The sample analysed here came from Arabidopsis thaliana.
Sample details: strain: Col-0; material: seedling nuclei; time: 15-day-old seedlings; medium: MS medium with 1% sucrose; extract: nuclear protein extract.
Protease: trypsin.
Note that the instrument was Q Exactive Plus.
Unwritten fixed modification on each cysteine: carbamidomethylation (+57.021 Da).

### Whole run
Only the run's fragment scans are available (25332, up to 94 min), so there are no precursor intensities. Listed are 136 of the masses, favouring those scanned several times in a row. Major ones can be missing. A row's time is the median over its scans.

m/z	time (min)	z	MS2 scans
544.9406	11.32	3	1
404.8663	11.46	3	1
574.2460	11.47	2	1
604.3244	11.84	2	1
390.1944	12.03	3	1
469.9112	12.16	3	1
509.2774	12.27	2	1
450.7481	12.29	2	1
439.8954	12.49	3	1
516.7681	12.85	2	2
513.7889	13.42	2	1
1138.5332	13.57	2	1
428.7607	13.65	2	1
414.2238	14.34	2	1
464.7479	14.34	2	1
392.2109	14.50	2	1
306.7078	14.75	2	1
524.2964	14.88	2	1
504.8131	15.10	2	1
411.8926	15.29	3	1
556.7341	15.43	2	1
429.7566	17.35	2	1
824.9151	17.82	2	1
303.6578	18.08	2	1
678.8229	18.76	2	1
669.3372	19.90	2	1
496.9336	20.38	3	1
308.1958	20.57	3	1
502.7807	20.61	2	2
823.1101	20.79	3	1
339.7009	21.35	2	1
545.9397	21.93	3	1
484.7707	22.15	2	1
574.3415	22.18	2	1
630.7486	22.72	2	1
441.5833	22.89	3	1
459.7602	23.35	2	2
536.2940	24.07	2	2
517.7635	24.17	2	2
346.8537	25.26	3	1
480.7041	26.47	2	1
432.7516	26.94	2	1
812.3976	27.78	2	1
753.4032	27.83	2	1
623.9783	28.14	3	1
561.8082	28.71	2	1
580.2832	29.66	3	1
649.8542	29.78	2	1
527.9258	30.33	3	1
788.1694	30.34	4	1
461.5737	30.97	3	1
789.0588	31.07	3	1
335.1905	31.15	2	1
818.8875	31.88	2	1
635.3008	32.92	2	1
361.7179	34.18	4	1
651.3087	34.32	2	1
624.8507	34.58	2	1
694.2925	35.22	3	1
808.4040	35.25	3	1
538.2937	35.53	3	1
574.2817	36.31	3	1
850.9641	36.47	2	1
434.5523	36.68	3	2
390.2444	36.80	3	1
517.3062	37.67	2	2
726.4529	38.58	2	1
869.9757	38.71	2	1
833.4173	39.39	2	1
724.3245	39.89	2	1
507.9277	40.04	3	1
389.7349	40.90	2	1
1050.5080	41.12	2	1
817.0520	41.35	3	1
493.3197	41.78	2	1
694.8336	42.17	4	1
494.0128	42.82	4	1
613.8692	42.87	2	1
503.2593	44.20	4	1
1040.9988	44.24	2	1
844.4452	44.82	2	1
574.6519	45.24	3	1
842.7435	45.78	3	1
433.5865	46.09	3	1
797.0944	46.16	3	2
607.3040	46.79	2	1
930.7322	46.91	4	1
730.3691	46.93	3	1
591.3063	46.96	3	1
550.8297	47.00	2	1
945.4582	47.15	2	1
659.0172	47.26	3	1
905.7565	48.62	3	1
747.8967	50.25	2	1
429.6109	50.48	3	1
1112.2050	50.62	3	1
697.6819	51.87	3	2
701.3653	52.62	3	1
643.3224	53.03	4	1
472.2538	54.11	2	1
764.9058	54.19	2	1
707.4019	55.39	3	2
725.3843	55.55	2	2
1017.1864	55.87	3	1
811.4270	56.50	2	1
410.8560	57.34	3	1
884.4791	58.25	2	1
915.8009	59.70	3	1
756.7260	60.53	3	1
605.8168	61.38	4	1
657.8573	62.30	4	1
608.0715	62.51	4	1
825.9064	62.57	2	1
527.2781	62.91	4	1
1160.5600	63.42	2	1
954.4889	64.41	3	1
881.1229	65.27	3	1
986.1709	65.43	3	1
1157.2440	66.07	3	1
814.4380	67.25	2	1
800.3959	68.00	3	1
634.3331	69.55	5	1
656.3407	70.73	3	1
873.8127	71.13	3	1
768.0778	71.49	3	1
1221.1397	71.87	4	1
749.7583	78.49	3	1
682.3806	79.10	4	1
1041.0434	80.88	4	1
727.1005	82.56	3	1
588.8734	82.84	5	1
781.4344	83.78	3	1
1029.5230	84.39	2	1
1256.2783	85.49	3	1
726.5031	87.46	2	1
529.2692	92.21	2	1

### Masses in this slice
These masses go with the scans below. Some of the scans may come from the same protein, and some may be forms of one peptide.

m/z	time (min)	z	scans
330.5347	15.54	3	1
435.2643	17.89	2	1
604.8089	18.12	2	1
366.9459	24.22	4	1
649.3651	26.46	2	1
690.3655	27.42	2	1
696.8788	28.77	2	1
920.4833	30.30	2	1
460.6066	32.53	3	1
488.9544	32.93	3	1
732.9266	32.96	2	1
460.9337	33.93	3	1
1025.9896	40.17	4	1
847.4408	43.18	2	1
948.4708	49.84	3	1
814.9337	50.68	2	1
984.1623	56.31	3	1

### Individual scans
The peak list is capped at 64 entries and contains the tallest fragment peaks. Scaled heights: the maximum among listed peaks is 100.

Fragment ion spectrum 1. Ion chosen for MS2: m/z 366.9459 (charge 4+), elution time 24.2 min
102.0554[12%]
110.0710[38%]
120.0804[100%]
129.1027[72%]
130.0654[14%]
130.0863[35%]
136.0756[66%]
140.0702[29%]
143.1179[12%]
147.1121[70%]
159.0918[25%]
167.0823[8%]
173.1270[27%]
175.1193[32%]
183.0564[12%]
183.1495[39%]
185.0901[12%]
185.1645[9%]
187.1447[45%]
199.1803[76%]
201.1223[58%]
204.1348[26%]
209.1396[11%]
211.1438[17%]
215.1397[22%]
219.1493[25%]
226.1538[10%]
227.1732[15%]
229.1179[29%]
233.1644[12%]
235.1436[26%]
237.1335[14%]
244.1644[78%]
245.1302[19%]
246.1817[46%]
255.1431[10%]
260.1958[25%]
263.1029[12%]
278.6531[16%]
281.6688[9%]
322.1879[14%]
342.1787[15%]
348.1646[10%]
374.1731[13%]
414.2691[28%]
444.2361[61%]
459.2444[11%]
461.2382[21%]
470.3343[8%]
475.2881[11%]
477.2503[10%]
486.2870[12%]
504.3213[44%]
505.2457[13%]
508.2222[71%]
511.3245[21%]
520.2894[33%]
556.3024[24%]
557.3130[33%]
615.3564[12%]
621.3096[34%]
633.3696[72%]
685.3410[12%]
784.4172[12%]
Ions assigned: y1 +R = 175.1193, y2 +F = 322.1879, y3 +H = 459.2444, y4 +P = 556.3024, y4++ = 278.6531, y5 +E = 685.3410, y5+++ = 229.1179, y6 +V = 784.4172, y7++ +H = 461.2382, a1 = 102.0554, immonium H = 110.0710, immonium F = 120.0804
Plausible peptides:
- ETVTIHVEPHFR - 99%

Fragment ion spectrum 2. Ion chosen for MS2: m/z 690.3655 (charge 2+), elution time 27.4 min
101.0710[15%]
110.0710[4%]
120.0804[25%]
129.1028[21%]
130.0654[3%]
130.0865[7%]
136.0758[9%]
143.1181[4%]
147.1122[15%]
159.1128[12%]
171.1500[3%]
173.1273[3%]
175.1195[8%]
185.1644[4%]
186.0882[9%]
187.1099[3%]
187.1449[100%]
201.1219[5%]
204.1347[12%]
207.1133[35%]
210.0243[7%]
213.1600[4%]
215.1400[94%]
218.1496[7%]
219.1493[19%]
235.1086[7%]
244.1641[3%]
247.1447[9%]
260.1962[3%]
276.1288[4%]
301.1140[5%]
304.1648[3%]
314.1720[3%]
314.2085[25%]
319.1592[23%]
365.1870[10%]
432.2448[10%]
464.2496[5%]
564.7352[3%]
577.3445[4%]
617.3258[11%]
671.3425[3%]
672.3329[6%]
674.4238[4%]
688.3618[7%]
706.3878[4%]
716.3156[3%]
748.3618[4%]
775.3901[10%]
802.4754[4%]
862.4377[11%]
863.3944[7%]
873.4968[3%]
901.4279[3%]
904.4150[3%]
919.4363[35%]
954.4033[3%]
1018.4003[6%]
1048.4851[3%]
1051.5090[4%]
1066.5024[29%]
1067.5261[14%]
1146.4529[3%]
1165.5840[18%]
Ions assigned: y1 +K = 147.1122, y2 +G = 204.1347, y3 +N(+0.98) = 319.1592, y4 +I = 432.2448, y6 +GQ = 617.3258, y7 +A = 688.3618, y8 +S = 775.3901, y9 +S = 862.4377, y10 +G = 919.4363, y11 +F = 1066.5024, y12 +V = 1165.5840, b2 +TI = 215.1400, b3 +V = 314.2085, y1-H2O = 129.1028, y1-NH3 = 130.0865, y2-NH3 = 187.1099, y7-NH3 = 671.3425, y10-H2O = 901.4279, y11-H2O = 1048.4851, a2 = 187.1449, internal IV-CO = 185.1644, internal GQ = 186.0882, internal IV = 213.1600, internal VF-CO = 219.1493, internal VF = 247.1447, internal VFG = 304.1648, immonium Q = 101.0710, immonium F = 120.0804
Plausible peptides:
- TIVFGSSAGQIN(+0.98)GK - 99%

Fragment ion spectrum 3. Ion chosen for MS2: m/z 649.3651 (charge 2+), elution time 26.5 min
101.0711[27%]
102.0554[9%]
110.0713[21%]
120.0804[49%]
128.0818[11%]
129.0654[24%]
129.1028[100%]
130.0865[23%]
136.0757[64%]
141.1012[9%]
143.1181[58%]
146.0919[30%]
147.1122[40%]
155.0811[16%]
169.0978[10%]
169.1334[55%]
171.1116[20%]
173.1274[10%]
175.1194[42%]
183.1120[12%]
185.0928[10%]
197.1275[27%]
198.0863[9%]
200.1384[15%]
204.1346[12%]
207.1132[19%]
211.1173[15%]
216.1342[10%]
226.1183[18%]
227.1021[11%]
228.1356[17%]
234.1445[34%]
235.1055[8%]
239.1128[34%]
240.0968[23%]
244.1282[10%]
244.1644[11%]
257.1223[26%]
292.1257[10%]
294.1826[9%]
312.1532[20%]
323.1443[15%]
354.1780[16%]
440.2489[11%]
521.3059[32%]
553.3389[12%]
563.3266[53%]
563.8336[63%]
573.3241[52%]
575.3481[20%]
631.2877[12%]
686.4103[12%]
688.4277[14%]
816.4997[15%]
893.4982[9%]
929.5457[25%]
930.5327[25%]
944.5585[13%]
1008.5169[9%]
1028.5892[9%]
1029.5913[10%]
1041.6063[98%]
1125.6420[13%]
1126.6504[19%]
Ions assigned: y1 +R = 175.1194, y5 = 575.3481, y6 +I = 688.4277, y7 +Q = 816.4997, y9 +GA = 944.5585, y10 +P = 1041.6063, y10++ = 521.3059, b2 +QQ = 257.1223, b3 +P = 354.1780, b2-H2O = 239.1128, b2-NH3 = 240.0968, a1 = 101.0711, internal PGA = 226.1183
Plausible peptides:
- QQPGAQISVLTR - 99%

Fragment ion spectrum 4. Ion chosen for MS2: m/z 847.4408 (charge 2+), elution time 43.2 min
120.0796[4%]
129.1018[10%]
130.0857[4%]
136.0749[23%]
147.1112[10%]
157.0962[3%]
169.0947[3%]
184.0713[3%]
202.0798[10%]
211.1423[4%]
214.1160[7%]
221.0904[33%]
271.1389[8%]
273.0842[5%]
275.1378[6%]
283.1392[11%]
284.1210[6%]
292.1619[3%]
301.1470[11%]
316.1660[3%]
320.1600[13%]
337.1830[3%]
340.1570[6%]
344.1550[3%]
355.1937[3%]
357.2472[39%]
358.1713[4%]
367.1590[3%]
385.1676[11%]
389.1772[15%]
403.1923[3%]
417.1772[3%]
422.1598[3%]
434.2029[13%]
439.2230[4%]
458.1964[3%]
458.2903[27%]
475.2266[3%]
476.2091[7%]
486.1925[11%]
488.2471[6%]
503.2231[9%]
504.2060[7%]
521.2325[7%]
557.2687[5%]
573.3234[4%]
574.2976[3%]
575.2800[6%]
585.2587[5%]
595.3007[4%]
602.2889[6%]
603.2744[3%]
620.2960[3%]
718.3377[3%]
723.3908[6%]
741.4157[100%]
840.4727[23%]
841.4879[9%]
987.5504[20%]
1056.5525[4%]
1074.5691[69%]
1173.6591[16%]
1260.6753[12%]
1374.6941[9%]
Ions assigned: y1 +K = 147.1112, y3 +PL = 357.2472, y4 +T = 458.2903, y5 +D = 573.3234, y7 +PA = 741.4157, y8 +V = 840.4727, y9 +F = 987.5504, y10 +S = 1074.5691, y11 +V = 1173.6591, y12 +S = 1260.6753, y13 +N = 1374.6941, b2 +YG = 221.0904, b3 +V = 320.1600, b4 +N = 434.2029, b5 +S = 521.2325, b6 +V = 620.2960, y1-H2O = 129.1018, y1-NH3 = 130.0857, y7-H2O = 723.3908, y10-H2O = 1056.5525, b4-NH3 = 417.1772, b5-H2O = 503.2231, b5-NH3 = 504.2060, b6-H2O = 602.2889, b6-NH3 = 603.2744, a3 = 292.1619, internal GV = 157.0962, internal PA = 169.0947, internal NS-H2O = 184.0713, internal NS = 202.0798, internal PL = 211.1423, internal VN = 214.1160, internal GVN = 271.1389, internal VNS-H2O = 283.1392, internal PAD = 284.1210, internal VNS = 301.1470, internal GVNS = 358.1713, internal PADT = 385.1676, internal PADTPL = 595.3007, immonium F = 120.0796, immonium Y = 136.0749
Plausible peptides:
- YGVNSVSFVPADTPLK - 99%

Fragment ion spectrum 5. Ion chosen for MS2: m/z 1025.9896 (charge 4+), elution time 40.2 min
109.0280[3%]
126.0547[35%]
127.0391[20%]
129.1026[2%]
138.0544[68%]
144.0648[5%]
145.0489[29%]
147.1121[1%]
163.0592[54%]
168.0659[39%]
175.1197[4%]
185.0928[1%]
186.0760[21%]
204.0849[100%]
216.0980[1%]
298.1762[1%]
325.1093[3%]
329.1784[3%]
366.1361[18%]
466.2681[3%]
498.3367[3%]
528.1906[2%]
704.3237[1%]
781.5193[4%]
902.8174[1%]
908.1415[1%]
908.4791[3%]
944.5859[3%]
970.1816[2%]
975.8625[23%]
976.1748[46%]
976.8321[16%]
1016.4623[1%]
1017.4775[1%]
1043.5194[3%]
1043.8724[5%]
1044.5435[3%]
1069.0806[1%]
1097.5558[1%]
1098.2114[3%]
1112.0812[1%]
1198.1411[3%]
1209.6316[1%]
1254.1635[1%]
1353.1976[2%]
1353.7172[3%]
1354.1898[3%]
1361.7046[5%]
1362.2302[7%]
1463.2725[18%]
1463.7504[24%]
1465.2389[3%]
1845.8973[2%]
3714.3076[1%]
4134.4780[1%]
Ions assigned: y1 +R = 175.1197, y4 +PLI = 498.3367, y7 +GLI = 781.5193, y8 +Y = 944.5859, y23++ = 1254.1635, b2 +TN = 216.0980, b3 +L = 329.1784, b23-NH3++ = 1209.6316, HexNAc fragment oxonium = 138.0544, HexNAc fragment oxonium = 144.0648, HexNAc-2H2O oxonium = 168.0659, HexNAc-H2O oxonium = 186.0760, HexNAc oxonium = 204.0849, HexHexNAc oxonium = 366.1361, Hex2HexNAc oxonium = 528.1906, Y0+++ = 908.1415, Y1+++ = 975.8625, Y2+++ = 1043.5194, Y3+++ = 1097.5558, Y0++ = 1361.7046, Y1++ = 1463.2725, Y0+++ isotope = 908.4791
Plausible peptides:
- TN(+1378.48)LTASGPRPNPQGSYHYGLIPLIR - 90%

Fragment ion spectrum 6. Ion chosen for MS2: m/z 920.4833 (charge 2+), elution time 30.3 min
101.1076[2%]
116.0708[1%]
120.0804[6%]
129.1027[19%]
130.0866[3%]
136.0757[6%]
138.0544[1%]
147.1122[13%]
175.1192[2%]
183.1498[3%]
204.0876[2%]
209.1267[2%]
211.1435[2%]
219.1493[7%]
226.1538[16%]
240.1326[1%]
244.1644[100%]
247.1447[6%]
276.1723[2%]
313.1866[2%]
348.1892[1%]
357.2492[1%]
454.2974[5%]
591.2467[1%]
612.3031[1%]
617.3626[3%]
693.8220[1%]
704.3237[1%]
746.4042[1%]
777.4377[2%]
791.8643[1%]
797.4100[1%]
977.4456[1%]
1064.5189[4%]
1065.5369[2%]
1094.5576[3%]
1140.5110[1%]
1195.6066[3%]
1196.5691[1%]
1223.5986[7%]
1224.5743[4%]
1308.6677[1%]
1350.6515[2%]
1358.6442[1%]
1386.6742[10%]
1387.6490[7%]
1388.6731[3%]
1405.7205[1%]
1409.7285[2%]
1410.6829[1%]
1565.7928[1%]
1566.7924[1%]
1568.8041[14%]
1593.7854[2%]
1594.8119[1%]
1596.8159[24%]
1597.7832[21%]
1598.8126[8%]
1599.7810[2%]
Ions assigned: y1 +K = 147.1122, y2 +P = 244.1644, y3 +I = 357.2492, y4 +P = 454.2974, y5 +Y = 617.3626, y6 +E = 746.4042, y12 = 1405.7205, y14 +TS = 1593.7854, y14++ = 797.4100, b2 +VF = 247.1447, b3 +T = 348.1892, b10 = 1094.5576, b11 +E = 1223.5986, b11++ = 612.3031, b12 +Y = 1386.6742, b12++ = 693.8220, b14 +PI = 1596.8159, y1-H2O = 129.1027, y1-NH3 = 130.0866, y2-H2O = 226.1538, a2 = 219.1493, a12 = 1358.6442, internal PI-CO = 183.1498, internal PI = 211.1435, immonium K = 101.1076, immonium F = 120.0804, immonium Y = 136.0757
Plausible peptides:
- VFTSSTSLRDEYPIPK - 99%

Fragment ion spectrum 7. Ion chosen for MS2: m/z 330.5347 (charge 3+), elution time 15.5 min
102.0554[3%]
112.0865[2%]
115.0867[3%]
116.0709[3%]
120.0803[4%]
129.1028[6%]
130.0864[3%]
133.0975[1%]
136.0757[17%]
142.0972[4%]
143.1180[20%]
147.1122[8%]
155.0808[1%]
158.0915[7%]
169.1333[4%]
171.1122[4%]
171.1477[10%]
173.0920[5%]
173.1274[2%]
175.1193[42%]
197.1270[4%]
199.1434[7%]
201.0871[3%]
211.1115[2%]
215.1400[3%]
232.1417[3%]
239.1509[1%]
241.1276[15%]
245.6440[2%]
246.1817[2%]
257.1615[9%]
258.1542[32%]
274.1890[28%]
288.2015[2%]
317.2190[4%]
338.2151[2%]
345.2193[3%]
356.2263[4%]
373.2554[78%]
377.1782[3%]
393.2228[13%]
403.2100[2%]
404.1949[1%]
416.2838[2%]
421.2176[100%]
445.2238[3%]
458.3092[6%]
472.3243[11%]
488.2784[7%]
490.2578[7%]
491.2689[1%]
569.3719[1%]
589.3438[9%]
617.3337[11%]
Ions assigned: y1 +R = 175.1193, y2 +V = 274.1890, y3 +V = 373.2554, y4 +V = 472.3243, y5 +P = 569.3719, b2 +TR = 258.1542, b3 +Y = 421.2176, b3++ = 211.1115, b5 +PV = 617.3337, y1-NH3 = 158.0915, y2-NH3 = 257.1615, y3-NH3 = 356.2263, b2-NH3 = 241.1276, b3-H2O = 403.2100, b3-NH3 = 404.1949, a3 = 393.2228, a5 = 589.3438, internal PV-CO = 169.1333, internal VV-CO = 171.1477, internal PV = 197.1270, internal VV = 199.1434, immonium R-NH3 = 112.0865, immonium Y = 136.0757
Plausible peptides:
- TRYPVVVR - 99%

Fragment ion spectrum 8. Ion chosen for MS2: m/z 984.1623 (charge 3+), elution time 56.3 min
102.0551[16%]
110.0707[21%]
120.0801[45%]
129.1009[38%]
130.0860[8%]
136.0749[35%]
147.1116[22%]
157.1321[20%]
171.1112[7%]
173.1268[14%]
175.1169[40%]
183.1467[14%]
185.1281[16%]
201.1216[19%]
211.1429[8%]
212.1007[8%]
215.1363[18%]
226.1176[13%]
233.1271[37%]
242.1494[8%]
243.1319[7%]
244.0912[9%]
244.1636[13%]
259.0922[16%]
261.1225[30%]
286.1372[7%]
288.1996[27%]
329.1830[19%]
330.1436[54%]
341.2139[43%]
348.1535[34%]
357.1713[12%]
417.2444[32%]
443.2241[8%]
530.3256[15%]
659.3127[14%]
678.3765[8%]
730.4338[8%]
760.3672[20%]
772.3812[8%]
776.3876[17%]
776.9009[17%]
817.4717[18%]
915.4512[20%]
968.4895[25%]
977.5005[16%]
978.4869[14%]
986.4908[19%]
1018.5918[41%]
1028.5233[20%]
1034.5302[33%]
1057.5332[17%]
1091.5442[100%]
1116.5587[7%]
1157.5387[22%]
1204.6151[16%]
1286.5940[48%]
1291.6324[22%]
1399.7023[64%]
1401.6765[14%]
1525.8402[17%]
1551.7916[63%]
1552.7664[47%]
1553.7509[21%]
Ions assigned: y1 +R = 175.1169, y2 +L = 288.1996, y3 +E = 417.2444, y4 +I = 530.3256, y6 +SL = 730.4338, y7 +S = 817.4717, y8 +C = 977.5005, y9 +G = 1034.5302, y10 +G = 1091.5442, y11 +I = 1204.6151, y12 +S = 1291.6324, y14 +PY = 1551.7916, y14++ = 776.3876, b8 = 915.4512, b9 +I = 1028.5233, b10 +E = 1157.5387, b11 +E = 1286.5940, b12 +I = 1399.7023, precursor-NH3+++ = 978.4869, internal PYS-H2O = 330.1436, internal PYS = 348.1535, immonium E = 102.0551, immonium Y = 136.0749
Plausible peptides:
- KLDVETNDIEEIPYSIGGCSSLIELR - 99%

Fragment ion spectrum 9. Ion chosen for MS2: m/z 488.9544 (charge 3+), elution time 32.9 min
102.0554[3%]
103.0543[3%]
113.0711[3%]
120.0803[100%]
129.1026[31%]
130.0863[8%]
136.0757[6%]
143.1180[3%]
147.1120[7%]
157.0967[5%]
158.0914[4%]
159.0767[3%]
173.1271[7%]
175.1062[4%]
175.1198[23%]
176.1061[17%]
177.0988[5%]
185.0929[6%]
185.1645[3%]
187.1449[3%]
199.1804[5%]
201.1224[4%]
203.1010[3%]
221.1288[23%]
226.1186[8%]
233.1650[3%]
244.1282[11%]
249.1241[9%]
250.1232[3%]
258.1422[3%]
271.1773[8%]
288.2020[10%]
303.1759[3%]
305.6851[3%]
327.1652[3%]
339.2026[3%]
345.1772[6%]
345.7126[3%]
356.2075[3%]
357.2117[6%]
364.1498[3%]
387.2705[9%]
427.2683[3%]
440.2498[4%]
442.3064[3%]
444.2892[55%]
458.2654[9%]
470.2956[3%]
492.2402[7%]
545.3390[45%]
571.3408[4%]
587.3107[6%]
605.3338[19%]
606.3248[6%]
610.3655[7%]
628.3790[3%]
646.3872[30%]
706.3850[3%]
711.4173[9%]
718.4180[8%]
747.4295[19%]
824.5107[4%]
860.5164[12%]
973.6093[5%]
Ions assigned: y1 +R = 175.1198, y2 +L = 288.2020, y3 +V = 387.2705, y4 +G = 444.2892, y5 +T = 545.3390, y6 +T = 646.3872, y7 +T = 747.4295, y8 +I = 860.5164, y9 +I = 973.6093, b2 +FT = 249.1241, b3 +D = 364.1498, b4 +K = 492.2402, b5 +I = 605.3338, b6 +I = 718.4180, y1-NH3 = 158.0914, y2-NH3 = 271.1773, y4-NH3 = 427.2683, y6-H2O = 628.3790, b5-H2O = 587.3107, a2 = 221.1288, internal GV-CO = 129.1026, internal GV = 157.0967, internal TG = 159.0767, internal TT-CO = 175.1062, internal TT-H2O = 185.0929, internal TT = 203.1010, internal DK = 244.1282, internal TGV = 258.1422, internal TDK-H2O = 327.1652, internal TDK = 345.1772, internal DKI = 357.2117, internal DKII = 470.2956, immonium F = 120.0803
Plausible peptides:
- FTDKIITTTGVLR - 99%

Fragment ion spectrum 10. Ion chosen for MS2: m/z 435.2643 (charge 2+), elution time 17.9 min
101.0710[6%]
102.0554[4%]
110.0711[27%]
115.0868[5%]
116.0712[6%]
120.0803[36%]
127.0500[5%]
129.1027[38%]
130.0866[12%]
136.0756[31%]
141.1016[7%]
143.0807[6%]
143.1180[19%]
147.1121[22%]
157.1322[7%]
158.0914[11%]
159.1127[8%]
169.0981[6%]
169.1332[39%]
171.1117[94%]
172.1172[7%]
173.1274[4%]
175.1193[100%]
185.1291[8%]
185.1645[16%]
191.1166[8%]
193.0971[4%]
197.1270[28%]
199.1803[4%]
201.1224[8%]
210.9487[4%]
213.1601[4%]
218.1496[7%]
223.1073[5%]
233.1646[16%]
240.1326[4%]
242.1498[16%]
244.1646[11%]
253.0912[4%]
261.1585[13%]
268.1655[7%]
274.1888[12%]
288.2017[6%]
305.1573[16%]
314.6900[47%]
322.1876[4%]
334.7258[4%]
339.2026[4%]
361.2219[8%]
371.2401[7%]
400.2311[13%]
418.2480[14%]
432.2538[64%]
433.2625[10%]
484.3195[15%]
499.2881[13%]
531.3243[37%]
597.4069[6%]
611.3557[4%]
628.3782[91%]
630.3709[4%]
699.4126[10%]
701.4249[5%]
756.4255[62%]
Ions assigned: y1 +R = 175.1193, y2 +V = 274.1888, y3 +S = 361.2219, y4 +A = 432.2538, y5 +V = 531.3243, y6 +P = 628.3782, y6++ = 314.6900, y7 +A = 699.4126, y8 +G = 756.4255, b2 +IG = 171.1117, b3 +A = 242.1498, b4 +P = 339.2026, y1-NH3 = 158.0914, y6-NH3 = 611.3557, a2 = 143.1180, internal AP-CO = 141.1016, internal AP = 169.0981, internal PV-CO = 169.1332, internal PV = 197.1270, internal APV = 268.1655, b2 isotope = 172.1172
Plausible peptides:
- IGAPVASVR - 99%

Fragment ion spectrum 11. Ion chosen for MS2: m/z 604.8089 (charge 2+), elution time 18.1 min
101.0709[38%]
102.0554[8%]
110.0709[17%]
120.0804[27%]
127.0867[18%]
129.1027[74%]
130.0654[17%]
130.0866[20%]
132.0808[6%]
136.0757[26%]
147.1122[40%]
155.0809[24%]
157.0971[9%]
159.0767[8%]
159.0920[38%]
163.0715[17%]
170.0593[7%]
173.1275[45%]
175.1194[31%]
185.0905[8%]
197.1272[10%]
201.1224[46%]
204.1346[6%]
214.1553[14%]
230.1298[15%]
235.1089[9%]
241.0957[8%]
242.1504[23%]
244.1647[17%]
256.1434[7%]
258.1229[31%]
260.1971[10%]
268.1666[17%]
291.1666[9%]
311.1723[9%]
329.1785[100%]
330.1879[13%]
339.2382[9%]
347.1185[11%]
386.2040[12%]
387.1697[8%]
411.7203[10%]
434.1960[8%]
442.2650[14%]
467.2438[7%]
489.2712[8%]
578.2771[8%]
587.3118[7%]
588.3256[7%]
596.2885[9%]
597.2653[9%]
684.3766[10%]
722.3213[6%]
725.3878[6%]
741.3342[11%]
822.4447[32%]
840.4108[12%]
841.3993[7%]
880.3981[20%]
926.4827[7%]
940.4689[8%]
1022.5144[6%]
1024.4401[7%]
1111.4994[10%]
Ions assigned: y1 +K = 147.1122, y4 +ENV = 489.2712, y5 +V = 588.3256, y6 +H = 725.3878, y7 +P = 822.4447, y7++ = 411.7203, y9 +AE = 1022.5144, b2 +WA = 258.1229, b3 +E = 387.1697, y1-H2O = 129.1027, y1-NH3 = 130.0866, y8-H2O++ = 467.2438, a2 = 230.1298, precursor-NH3++ = 596.2885, immonium E = 102.0554, immonium H = 110.0709, immonium W = 159.0920
Plausible peptides:
- WAEPHVENVK - 99%

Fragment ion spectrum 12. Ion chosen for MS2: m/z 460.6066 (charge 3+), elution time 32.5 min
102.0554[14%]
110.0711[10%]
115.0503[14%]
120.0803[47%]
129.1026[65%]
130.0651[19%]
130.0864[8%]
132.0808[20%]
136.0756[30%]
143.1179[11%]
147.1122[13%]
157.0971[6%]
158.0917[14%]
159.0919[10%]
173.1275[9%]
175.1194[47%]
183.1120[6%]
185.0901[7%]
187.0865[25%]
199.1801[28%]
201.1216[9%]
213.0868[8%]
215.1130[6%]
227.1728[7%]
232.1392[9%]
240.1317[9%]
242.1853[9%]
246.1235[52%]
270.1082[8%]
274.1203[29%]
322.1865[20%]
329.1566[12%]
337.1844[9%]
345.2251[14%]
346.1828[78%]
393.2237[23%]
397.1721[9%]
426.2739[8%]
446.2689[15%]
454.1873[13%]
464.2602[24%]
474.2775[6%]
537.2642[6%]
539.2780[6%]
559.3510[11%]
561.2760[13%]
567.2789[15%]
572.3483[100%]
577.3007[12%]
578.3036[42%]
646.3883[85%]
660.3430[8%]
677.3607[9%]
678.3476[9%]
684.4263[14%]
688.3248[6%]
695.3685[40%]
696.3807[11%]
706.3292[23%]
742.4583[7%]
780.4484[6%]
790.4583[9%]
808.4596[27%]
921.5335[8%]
Ions assigned: y1 +R = 175.1194, y2 +G = 232.1392, y3 +N = 346.1828, y5 +LI = 572.3483, y7 +GI = 742.4583, b2 +KL = 242.1853, b4 +PS = 426.2739, b7 +PDG = 695.3685, b8 +I = 808.4596, b9 +L = 921.5335, y1-NH3 = 158.0917, y2-NH3 = 215.1130, y3-NH3 = 329.1566, b7-H2O = 677.3607, b7-NH3 = 678.3476, b8-H2O = 790.4583, internal PDG = 270.1082, internal PSPD = 397.1721, internal PSPDGI = 567.2789
Plausible peptides:
- KLPSPDGILINGR - 99%
Apparently also in the isolation window: KTFAEEVNAAFR, charge 3, m/z 461.58; its peaks: y2 = 322.1865, y3 = 393.2237, y4 = 464.2602, b5 = 577.3007, y5 = 578.3036

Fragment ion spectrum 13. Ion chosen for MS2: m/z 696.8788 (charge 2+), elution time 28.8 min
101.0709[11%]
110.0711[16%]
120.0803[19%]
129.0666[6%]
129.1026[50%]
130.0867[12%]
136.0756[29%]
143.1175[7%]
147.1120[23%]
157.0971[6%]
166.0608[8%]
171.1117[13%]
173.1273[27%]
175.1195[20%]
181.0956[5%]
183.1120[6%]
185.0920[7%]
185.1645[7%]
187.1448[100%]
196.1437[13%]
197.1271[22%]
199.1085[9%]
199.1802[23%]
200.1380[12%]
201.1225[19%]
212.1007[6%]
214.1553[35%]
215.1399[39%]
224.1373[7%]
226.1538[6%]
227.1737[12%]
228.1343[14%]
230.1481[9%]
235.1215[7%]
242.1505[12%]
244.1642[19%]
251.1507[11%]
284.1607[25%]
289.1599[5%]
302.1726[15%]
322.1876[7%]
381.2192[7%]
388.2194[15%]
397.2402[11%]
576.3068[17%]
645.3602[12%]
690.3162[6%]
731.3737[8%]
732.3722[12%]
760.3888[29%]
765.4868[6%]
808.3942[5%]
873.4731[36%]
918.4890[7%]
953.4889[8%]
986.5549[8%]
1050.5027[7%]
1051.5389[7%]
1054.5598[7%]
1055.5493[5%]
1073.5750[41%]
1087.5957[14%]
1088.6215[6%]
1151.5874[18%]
Ions assigned: y1 +K = 147.1120, y9 = 953.4889, y10 +T = 1054.5598, y11 +P = 1151.5874, y11++ = 576.3068, b2 +QL = 242.1505, y1-H2O = 129.1026, y1-NH3 = 130.0867, y11-CH4SO = 1087.5957, b2-H2O = 224.1373, a1 = 101.0709, a2 = 214.1553
Plausible peptides:
- QLPTTM(+15.99)SSLASLK - 90%

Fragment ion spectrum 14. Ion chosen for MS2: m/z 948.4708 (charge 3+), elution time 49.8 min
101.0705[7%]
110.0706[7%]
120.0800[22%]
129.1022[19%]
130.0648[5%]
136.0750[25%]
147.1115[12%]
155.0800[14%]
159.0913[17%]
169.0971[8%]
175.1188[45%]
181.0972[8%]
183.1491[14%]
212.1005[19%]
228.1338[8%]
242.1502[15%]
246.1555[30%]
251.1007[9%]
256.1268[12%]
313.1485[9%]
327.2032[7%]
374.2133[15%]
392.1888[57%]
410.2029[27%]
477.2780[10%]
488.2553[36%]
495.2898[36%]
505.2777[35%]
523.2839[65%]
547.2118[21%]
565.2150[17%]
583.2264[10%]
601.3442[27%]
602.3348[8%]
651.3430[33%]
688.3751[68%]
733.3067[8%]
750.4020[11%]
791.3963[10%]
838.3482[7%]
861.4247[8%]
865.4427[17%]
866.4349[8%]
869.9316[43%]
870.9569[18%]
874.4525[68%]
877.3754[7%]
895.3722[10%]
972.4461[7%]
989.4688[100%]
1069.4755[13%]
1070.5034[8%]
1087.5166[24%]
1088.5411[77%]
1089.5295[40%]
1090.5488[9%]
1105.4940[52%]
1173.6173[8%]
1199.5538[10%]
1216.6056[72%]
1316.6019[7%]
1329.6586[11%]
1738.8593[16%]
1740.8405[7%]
Ions assigned: y1 +R = 175.1188, y2 +A = 246.1555, y3 +Q = 374.2133, y4 +N = 488.2553, y5 +L = 601.3442, y6 +S = 688.3751, y7 +W = 874.4525, y8 +D = 989.4688, y9 +V = 1088.5411, y10 +Q = 1216.6056, y11 +I = 1329.6586, y16 = 1738.8593, y16++ = 869.9316, b2 +YS = 251.1007, b6 = 583.2264, b9 +PAS = 838.3482, b10 +G = 895.3722, b12 +PI = 1105.4940, b15 +PGG = 1316.6019, y8-NH3 = 972.4461, y10-NH3 = 1199.5538, y16-NH3++ = 861.4247, b6-H2O = 565.2150, b8-H2O = 733.3067, b10-H2O = 877.3754, b12-H2O = 1087.5166, internal GP = 155.0800, internal PA = 169.0971, internal PGG = 212.1005, internal QV = 228.1338, internal IQ = 242.1502, internal PAS = 256.1268, internal PASG = 313.1485, internal PASGP = 410.2029, internal PASGPI = 523.2839, immonium Q = 101.0705, immonium Y = 136.0750, immonium W = 159.0913
Plausible peptides:
- YSGSSTPASGPIPGGPTIQVDWSLNQAR - 99%

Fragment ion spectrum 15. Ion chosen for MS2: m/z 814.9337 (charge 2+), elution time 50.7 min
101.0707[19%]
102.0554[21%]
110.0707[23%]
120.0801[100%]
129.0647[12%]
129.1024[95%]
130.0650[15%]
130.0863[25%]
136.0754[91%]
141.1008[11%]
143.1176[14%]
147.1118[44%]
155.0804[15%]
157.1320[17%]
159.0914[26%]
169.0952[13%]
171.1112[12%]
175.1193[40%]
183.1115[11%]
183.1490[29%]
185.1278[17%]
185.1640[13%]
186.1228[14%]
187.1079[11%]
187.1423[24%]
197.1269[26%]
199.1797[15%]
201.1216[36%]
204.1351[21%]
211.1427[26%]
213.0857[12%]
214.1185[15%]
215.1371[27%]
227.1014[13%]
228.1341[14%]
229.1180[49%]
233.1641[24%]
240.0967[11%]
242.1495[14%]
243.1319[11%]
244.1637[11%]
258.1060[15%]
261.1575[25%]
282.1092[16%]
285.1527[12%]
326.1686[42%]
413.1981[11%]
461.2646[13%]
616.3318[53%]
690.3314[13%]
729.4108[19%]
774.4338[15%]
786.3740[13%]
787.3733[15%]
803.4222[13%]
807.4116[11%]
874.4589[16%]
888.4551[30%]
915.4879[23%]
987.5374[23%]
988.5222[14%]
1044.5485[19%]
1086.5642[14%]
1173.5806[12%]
Ions assigned: y1 +K = 147.1118, y2 +G = 204.1351, y6 = 616.3318, y7 +L = 729.4108, y8 +W = 915.4879, y9 +E = 1044.5485, b2 +LT = 215.1371, y1-H2O = 129.1024, y1-NH3 = 130.0863, y2-H2O = 186.1228, y2-NH3 = 187.1079, b2-H2O = 197.1269, b3-H2O = 326.1686, a2 = 187.1423, internal LPDS = 413.1981, immonium Q = 101.0707, immonium E = 102.0554, immonium W = 159.0914
Plausible peptides:
- LTEQLEWLPDSLGK - 99%

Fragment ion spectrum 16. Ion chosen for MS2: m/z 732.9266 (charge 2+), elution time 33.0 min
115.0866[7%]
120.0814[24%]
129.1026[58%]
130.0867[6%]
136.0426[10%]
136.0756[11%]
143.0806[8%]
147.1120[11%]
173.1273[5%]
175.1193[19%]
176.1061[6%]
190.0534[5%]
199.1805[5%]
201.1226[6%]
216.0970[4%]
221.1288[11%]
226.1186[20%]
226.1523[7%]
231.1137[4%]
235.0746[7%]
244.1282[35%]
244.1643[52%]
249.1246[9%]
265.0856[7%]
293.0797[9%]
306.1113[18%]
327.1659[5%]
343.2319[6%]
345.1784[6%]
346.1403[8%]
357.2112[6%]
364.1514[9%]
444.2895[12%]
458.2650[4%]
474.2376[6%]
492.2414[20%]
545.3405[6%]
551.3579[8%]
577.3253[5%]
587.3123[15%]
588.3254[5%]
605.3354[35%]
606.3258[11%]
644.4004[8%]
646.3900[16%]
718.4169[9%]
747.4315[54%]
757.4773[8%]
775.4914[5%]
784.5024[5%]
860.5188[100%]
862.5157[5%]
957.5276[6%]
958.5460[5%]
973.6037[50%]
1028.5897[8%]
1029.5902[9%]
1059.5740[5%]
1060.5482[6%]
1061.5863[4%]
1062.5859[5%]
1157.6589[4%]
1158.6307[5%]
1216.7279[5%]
The same neutral mass as scan 9, in a different charge state and at about the same time. Recurring here: that scan's b6, y1, y4, y5, y6, y7, y8 and y9.
Ions assigned: y1 +R = 175.1193, y4 +GVL = 444.2895, y5 +T = 545.3405, y6 +T = 646.3900, y7 +T = 747.4315, y8 +I = 860.5188, y9 +I = 973.6037, y10++ +K = 551.3579, y11 +D = 1216.7279, b2 +FT = 249.1246, b3 +D = 364.1514, b4 +K = 492.2414, b5 +I = 605.3354, b6 +I = 718.4169, b2-H2O = 231.1137, b3-H2O = 346.1403, b4-H2O = 474.2376, b5-H2O = 587.3123, a2 = 221.1288, internal DK = 244.1282, internal TDK-H2O = 327.1659, internal TDK = 345.1784, internal DKI = 357.2112, internal TDKI = 458.2650, immonium F = 120.0814
Plausible peptides:
- FTDKIITTTGVLR - 99%

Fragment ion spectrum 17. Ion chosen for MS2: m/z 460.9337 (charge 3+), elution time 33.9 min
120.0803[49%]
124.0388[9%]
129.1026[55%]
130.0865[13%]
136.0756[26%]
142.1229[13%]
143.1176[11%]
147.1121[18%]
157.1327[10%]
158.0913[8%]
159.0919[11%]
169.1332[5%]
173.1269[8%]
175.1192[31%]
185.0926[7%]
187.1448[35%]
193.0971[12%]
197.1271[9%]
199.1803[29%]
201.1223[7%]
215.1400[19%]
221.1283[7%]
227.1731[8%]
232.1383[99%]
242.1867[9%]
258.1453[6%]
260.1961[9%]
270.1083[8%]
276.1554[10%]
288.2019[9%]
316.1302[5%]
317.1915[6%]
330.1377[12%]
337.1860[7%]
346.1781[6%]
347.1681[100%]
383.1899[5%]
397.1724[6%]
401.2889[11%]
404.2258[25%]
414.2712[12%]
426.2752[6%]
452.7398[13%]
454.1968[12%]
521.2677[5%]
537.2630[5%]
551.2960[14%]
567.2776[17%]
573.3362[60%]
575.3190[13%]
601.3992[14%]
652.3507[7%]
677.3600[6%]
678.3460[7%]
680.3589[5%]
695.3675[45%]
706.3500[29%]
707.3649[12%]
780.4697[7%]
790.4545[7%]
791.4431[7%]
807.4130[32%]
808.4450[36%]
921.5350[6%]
Compared with scan 12, this peptide measures about 0.98 Da heavier. Recurring here: scan 12's b2, b4, b7, b8, b9, y1 and y2. Shifted by that mass: that scan's y3 to 347.1681, y5 to 573.3362.
Ions assigned: y1 +R = 175.1192, y2 +G = 232.1383, y3 +N(+0.98) = 347.1681, y5 +LI = 573.3362, b2 +KL = 242.1867, b4 +PS = 426.2752, b7 +PDG = 695.3675, b8 +I = 808.4450, b9 +L = 921.5350, b11++ +IN(+0.98) = 575.3190, y1-NH3 = 158.0913, y3-NH3 = 330.1377, b7-H2O = 677.3600, b7-NH3 = 678.3460, b8-H2O = 790.4545, b8-NH3 = 791.4431, internal PS = 185.0926, internal IL-CO = 199.1803, internal IL = 227.1731, internal PDG = 270.1083, internal PDGI = 383.1899, internal PSPD = 397.1724, internal PSPDGI = 567.2776
Plausible peptides:
- KLPSPDGILIN(+0.98)GR - 99%

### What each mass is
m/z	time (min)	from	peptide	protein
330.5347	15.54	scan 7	TRYPVVVR	PSAE1 (or a close relative)
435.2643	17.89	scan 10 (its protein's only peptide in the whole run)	IGAPVASVR	DER1 (rests on one peptide)
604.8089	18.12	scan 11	WAEPHVENVK	hypothetical protein (A0A7G2F590)
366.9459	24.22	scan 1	ETVTIHVEPHFR	hypothetical protein (A0A7G2F590)
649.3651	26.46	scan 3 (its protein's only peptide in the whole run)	QQPGAQISVLTR	At3g01660 (Q9SS89) (rests on one peptide)
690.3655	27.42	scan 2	TIVFGSSAGQIN(+0.98)GK	SKS6 (A0A178W7S3)
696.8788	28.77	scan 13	QLPTTM(+15.99)SSLASLK	PIRL4
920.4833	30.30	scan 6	VFTSSTSLRDEYPIPK	SKS6 (A0A178W7S3)
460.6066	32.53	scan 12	KLPSPDGILINGR	SKS6 (A0A178W7S3)
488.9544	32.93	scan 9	FTDKIITTTGVLR	SKS6 (A0A178W7S3)
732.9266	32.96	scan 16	FTDKIITTTGVLR	SKS6 (A0A178W7S3)
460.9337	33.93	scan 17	KLPSPDGILIN(+0.98)GR	SKS6 (A0A178W7S3)
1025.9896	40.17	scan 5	TN(+1378.48)LTASGPRPNPQGSYHYGLIPLIR	SKS6 (A0A178W7S3)
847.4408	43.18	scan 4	YGVNSVSFVPADTPLK	SKS6 (A0A178W7S3)
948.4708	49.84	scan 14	YSGSSTPASGPIPGGPTIQVDWSLNQAR	SKS6 (A0A178W7S3)
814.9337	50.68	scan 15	LTEQLEWLPDSLGK	PIRL4
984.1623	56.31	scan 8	KLDVETNDIEEIPYSIGGCSSLIELR	PIRL4

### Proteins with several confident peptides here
- Scans 1 and 11: 2 peptides of hypothetical protein (AT9943_LOCUS17204, A0A7G2F590). These scans cover residues 250-259 and 268-279 of its 437 residues.
- Scans 2, 4, 5, 6, 9, 12, 14, 16 and 17: 7 peptides of SKS6 (AXX17_At1g38570, A0A178W7S3). These scans cover residues 186-198, 281-321, 325-363, 366-381 and 511-526 of its 542 residues.
- Scans 8, 13 and 15: 3 peptides of Plant intracellular Ras-group-related LRR protein 4 (PIRL4, Q9SVW8). These scans cover residues 231-244, 342-367 and 398-410 of its 549 residues.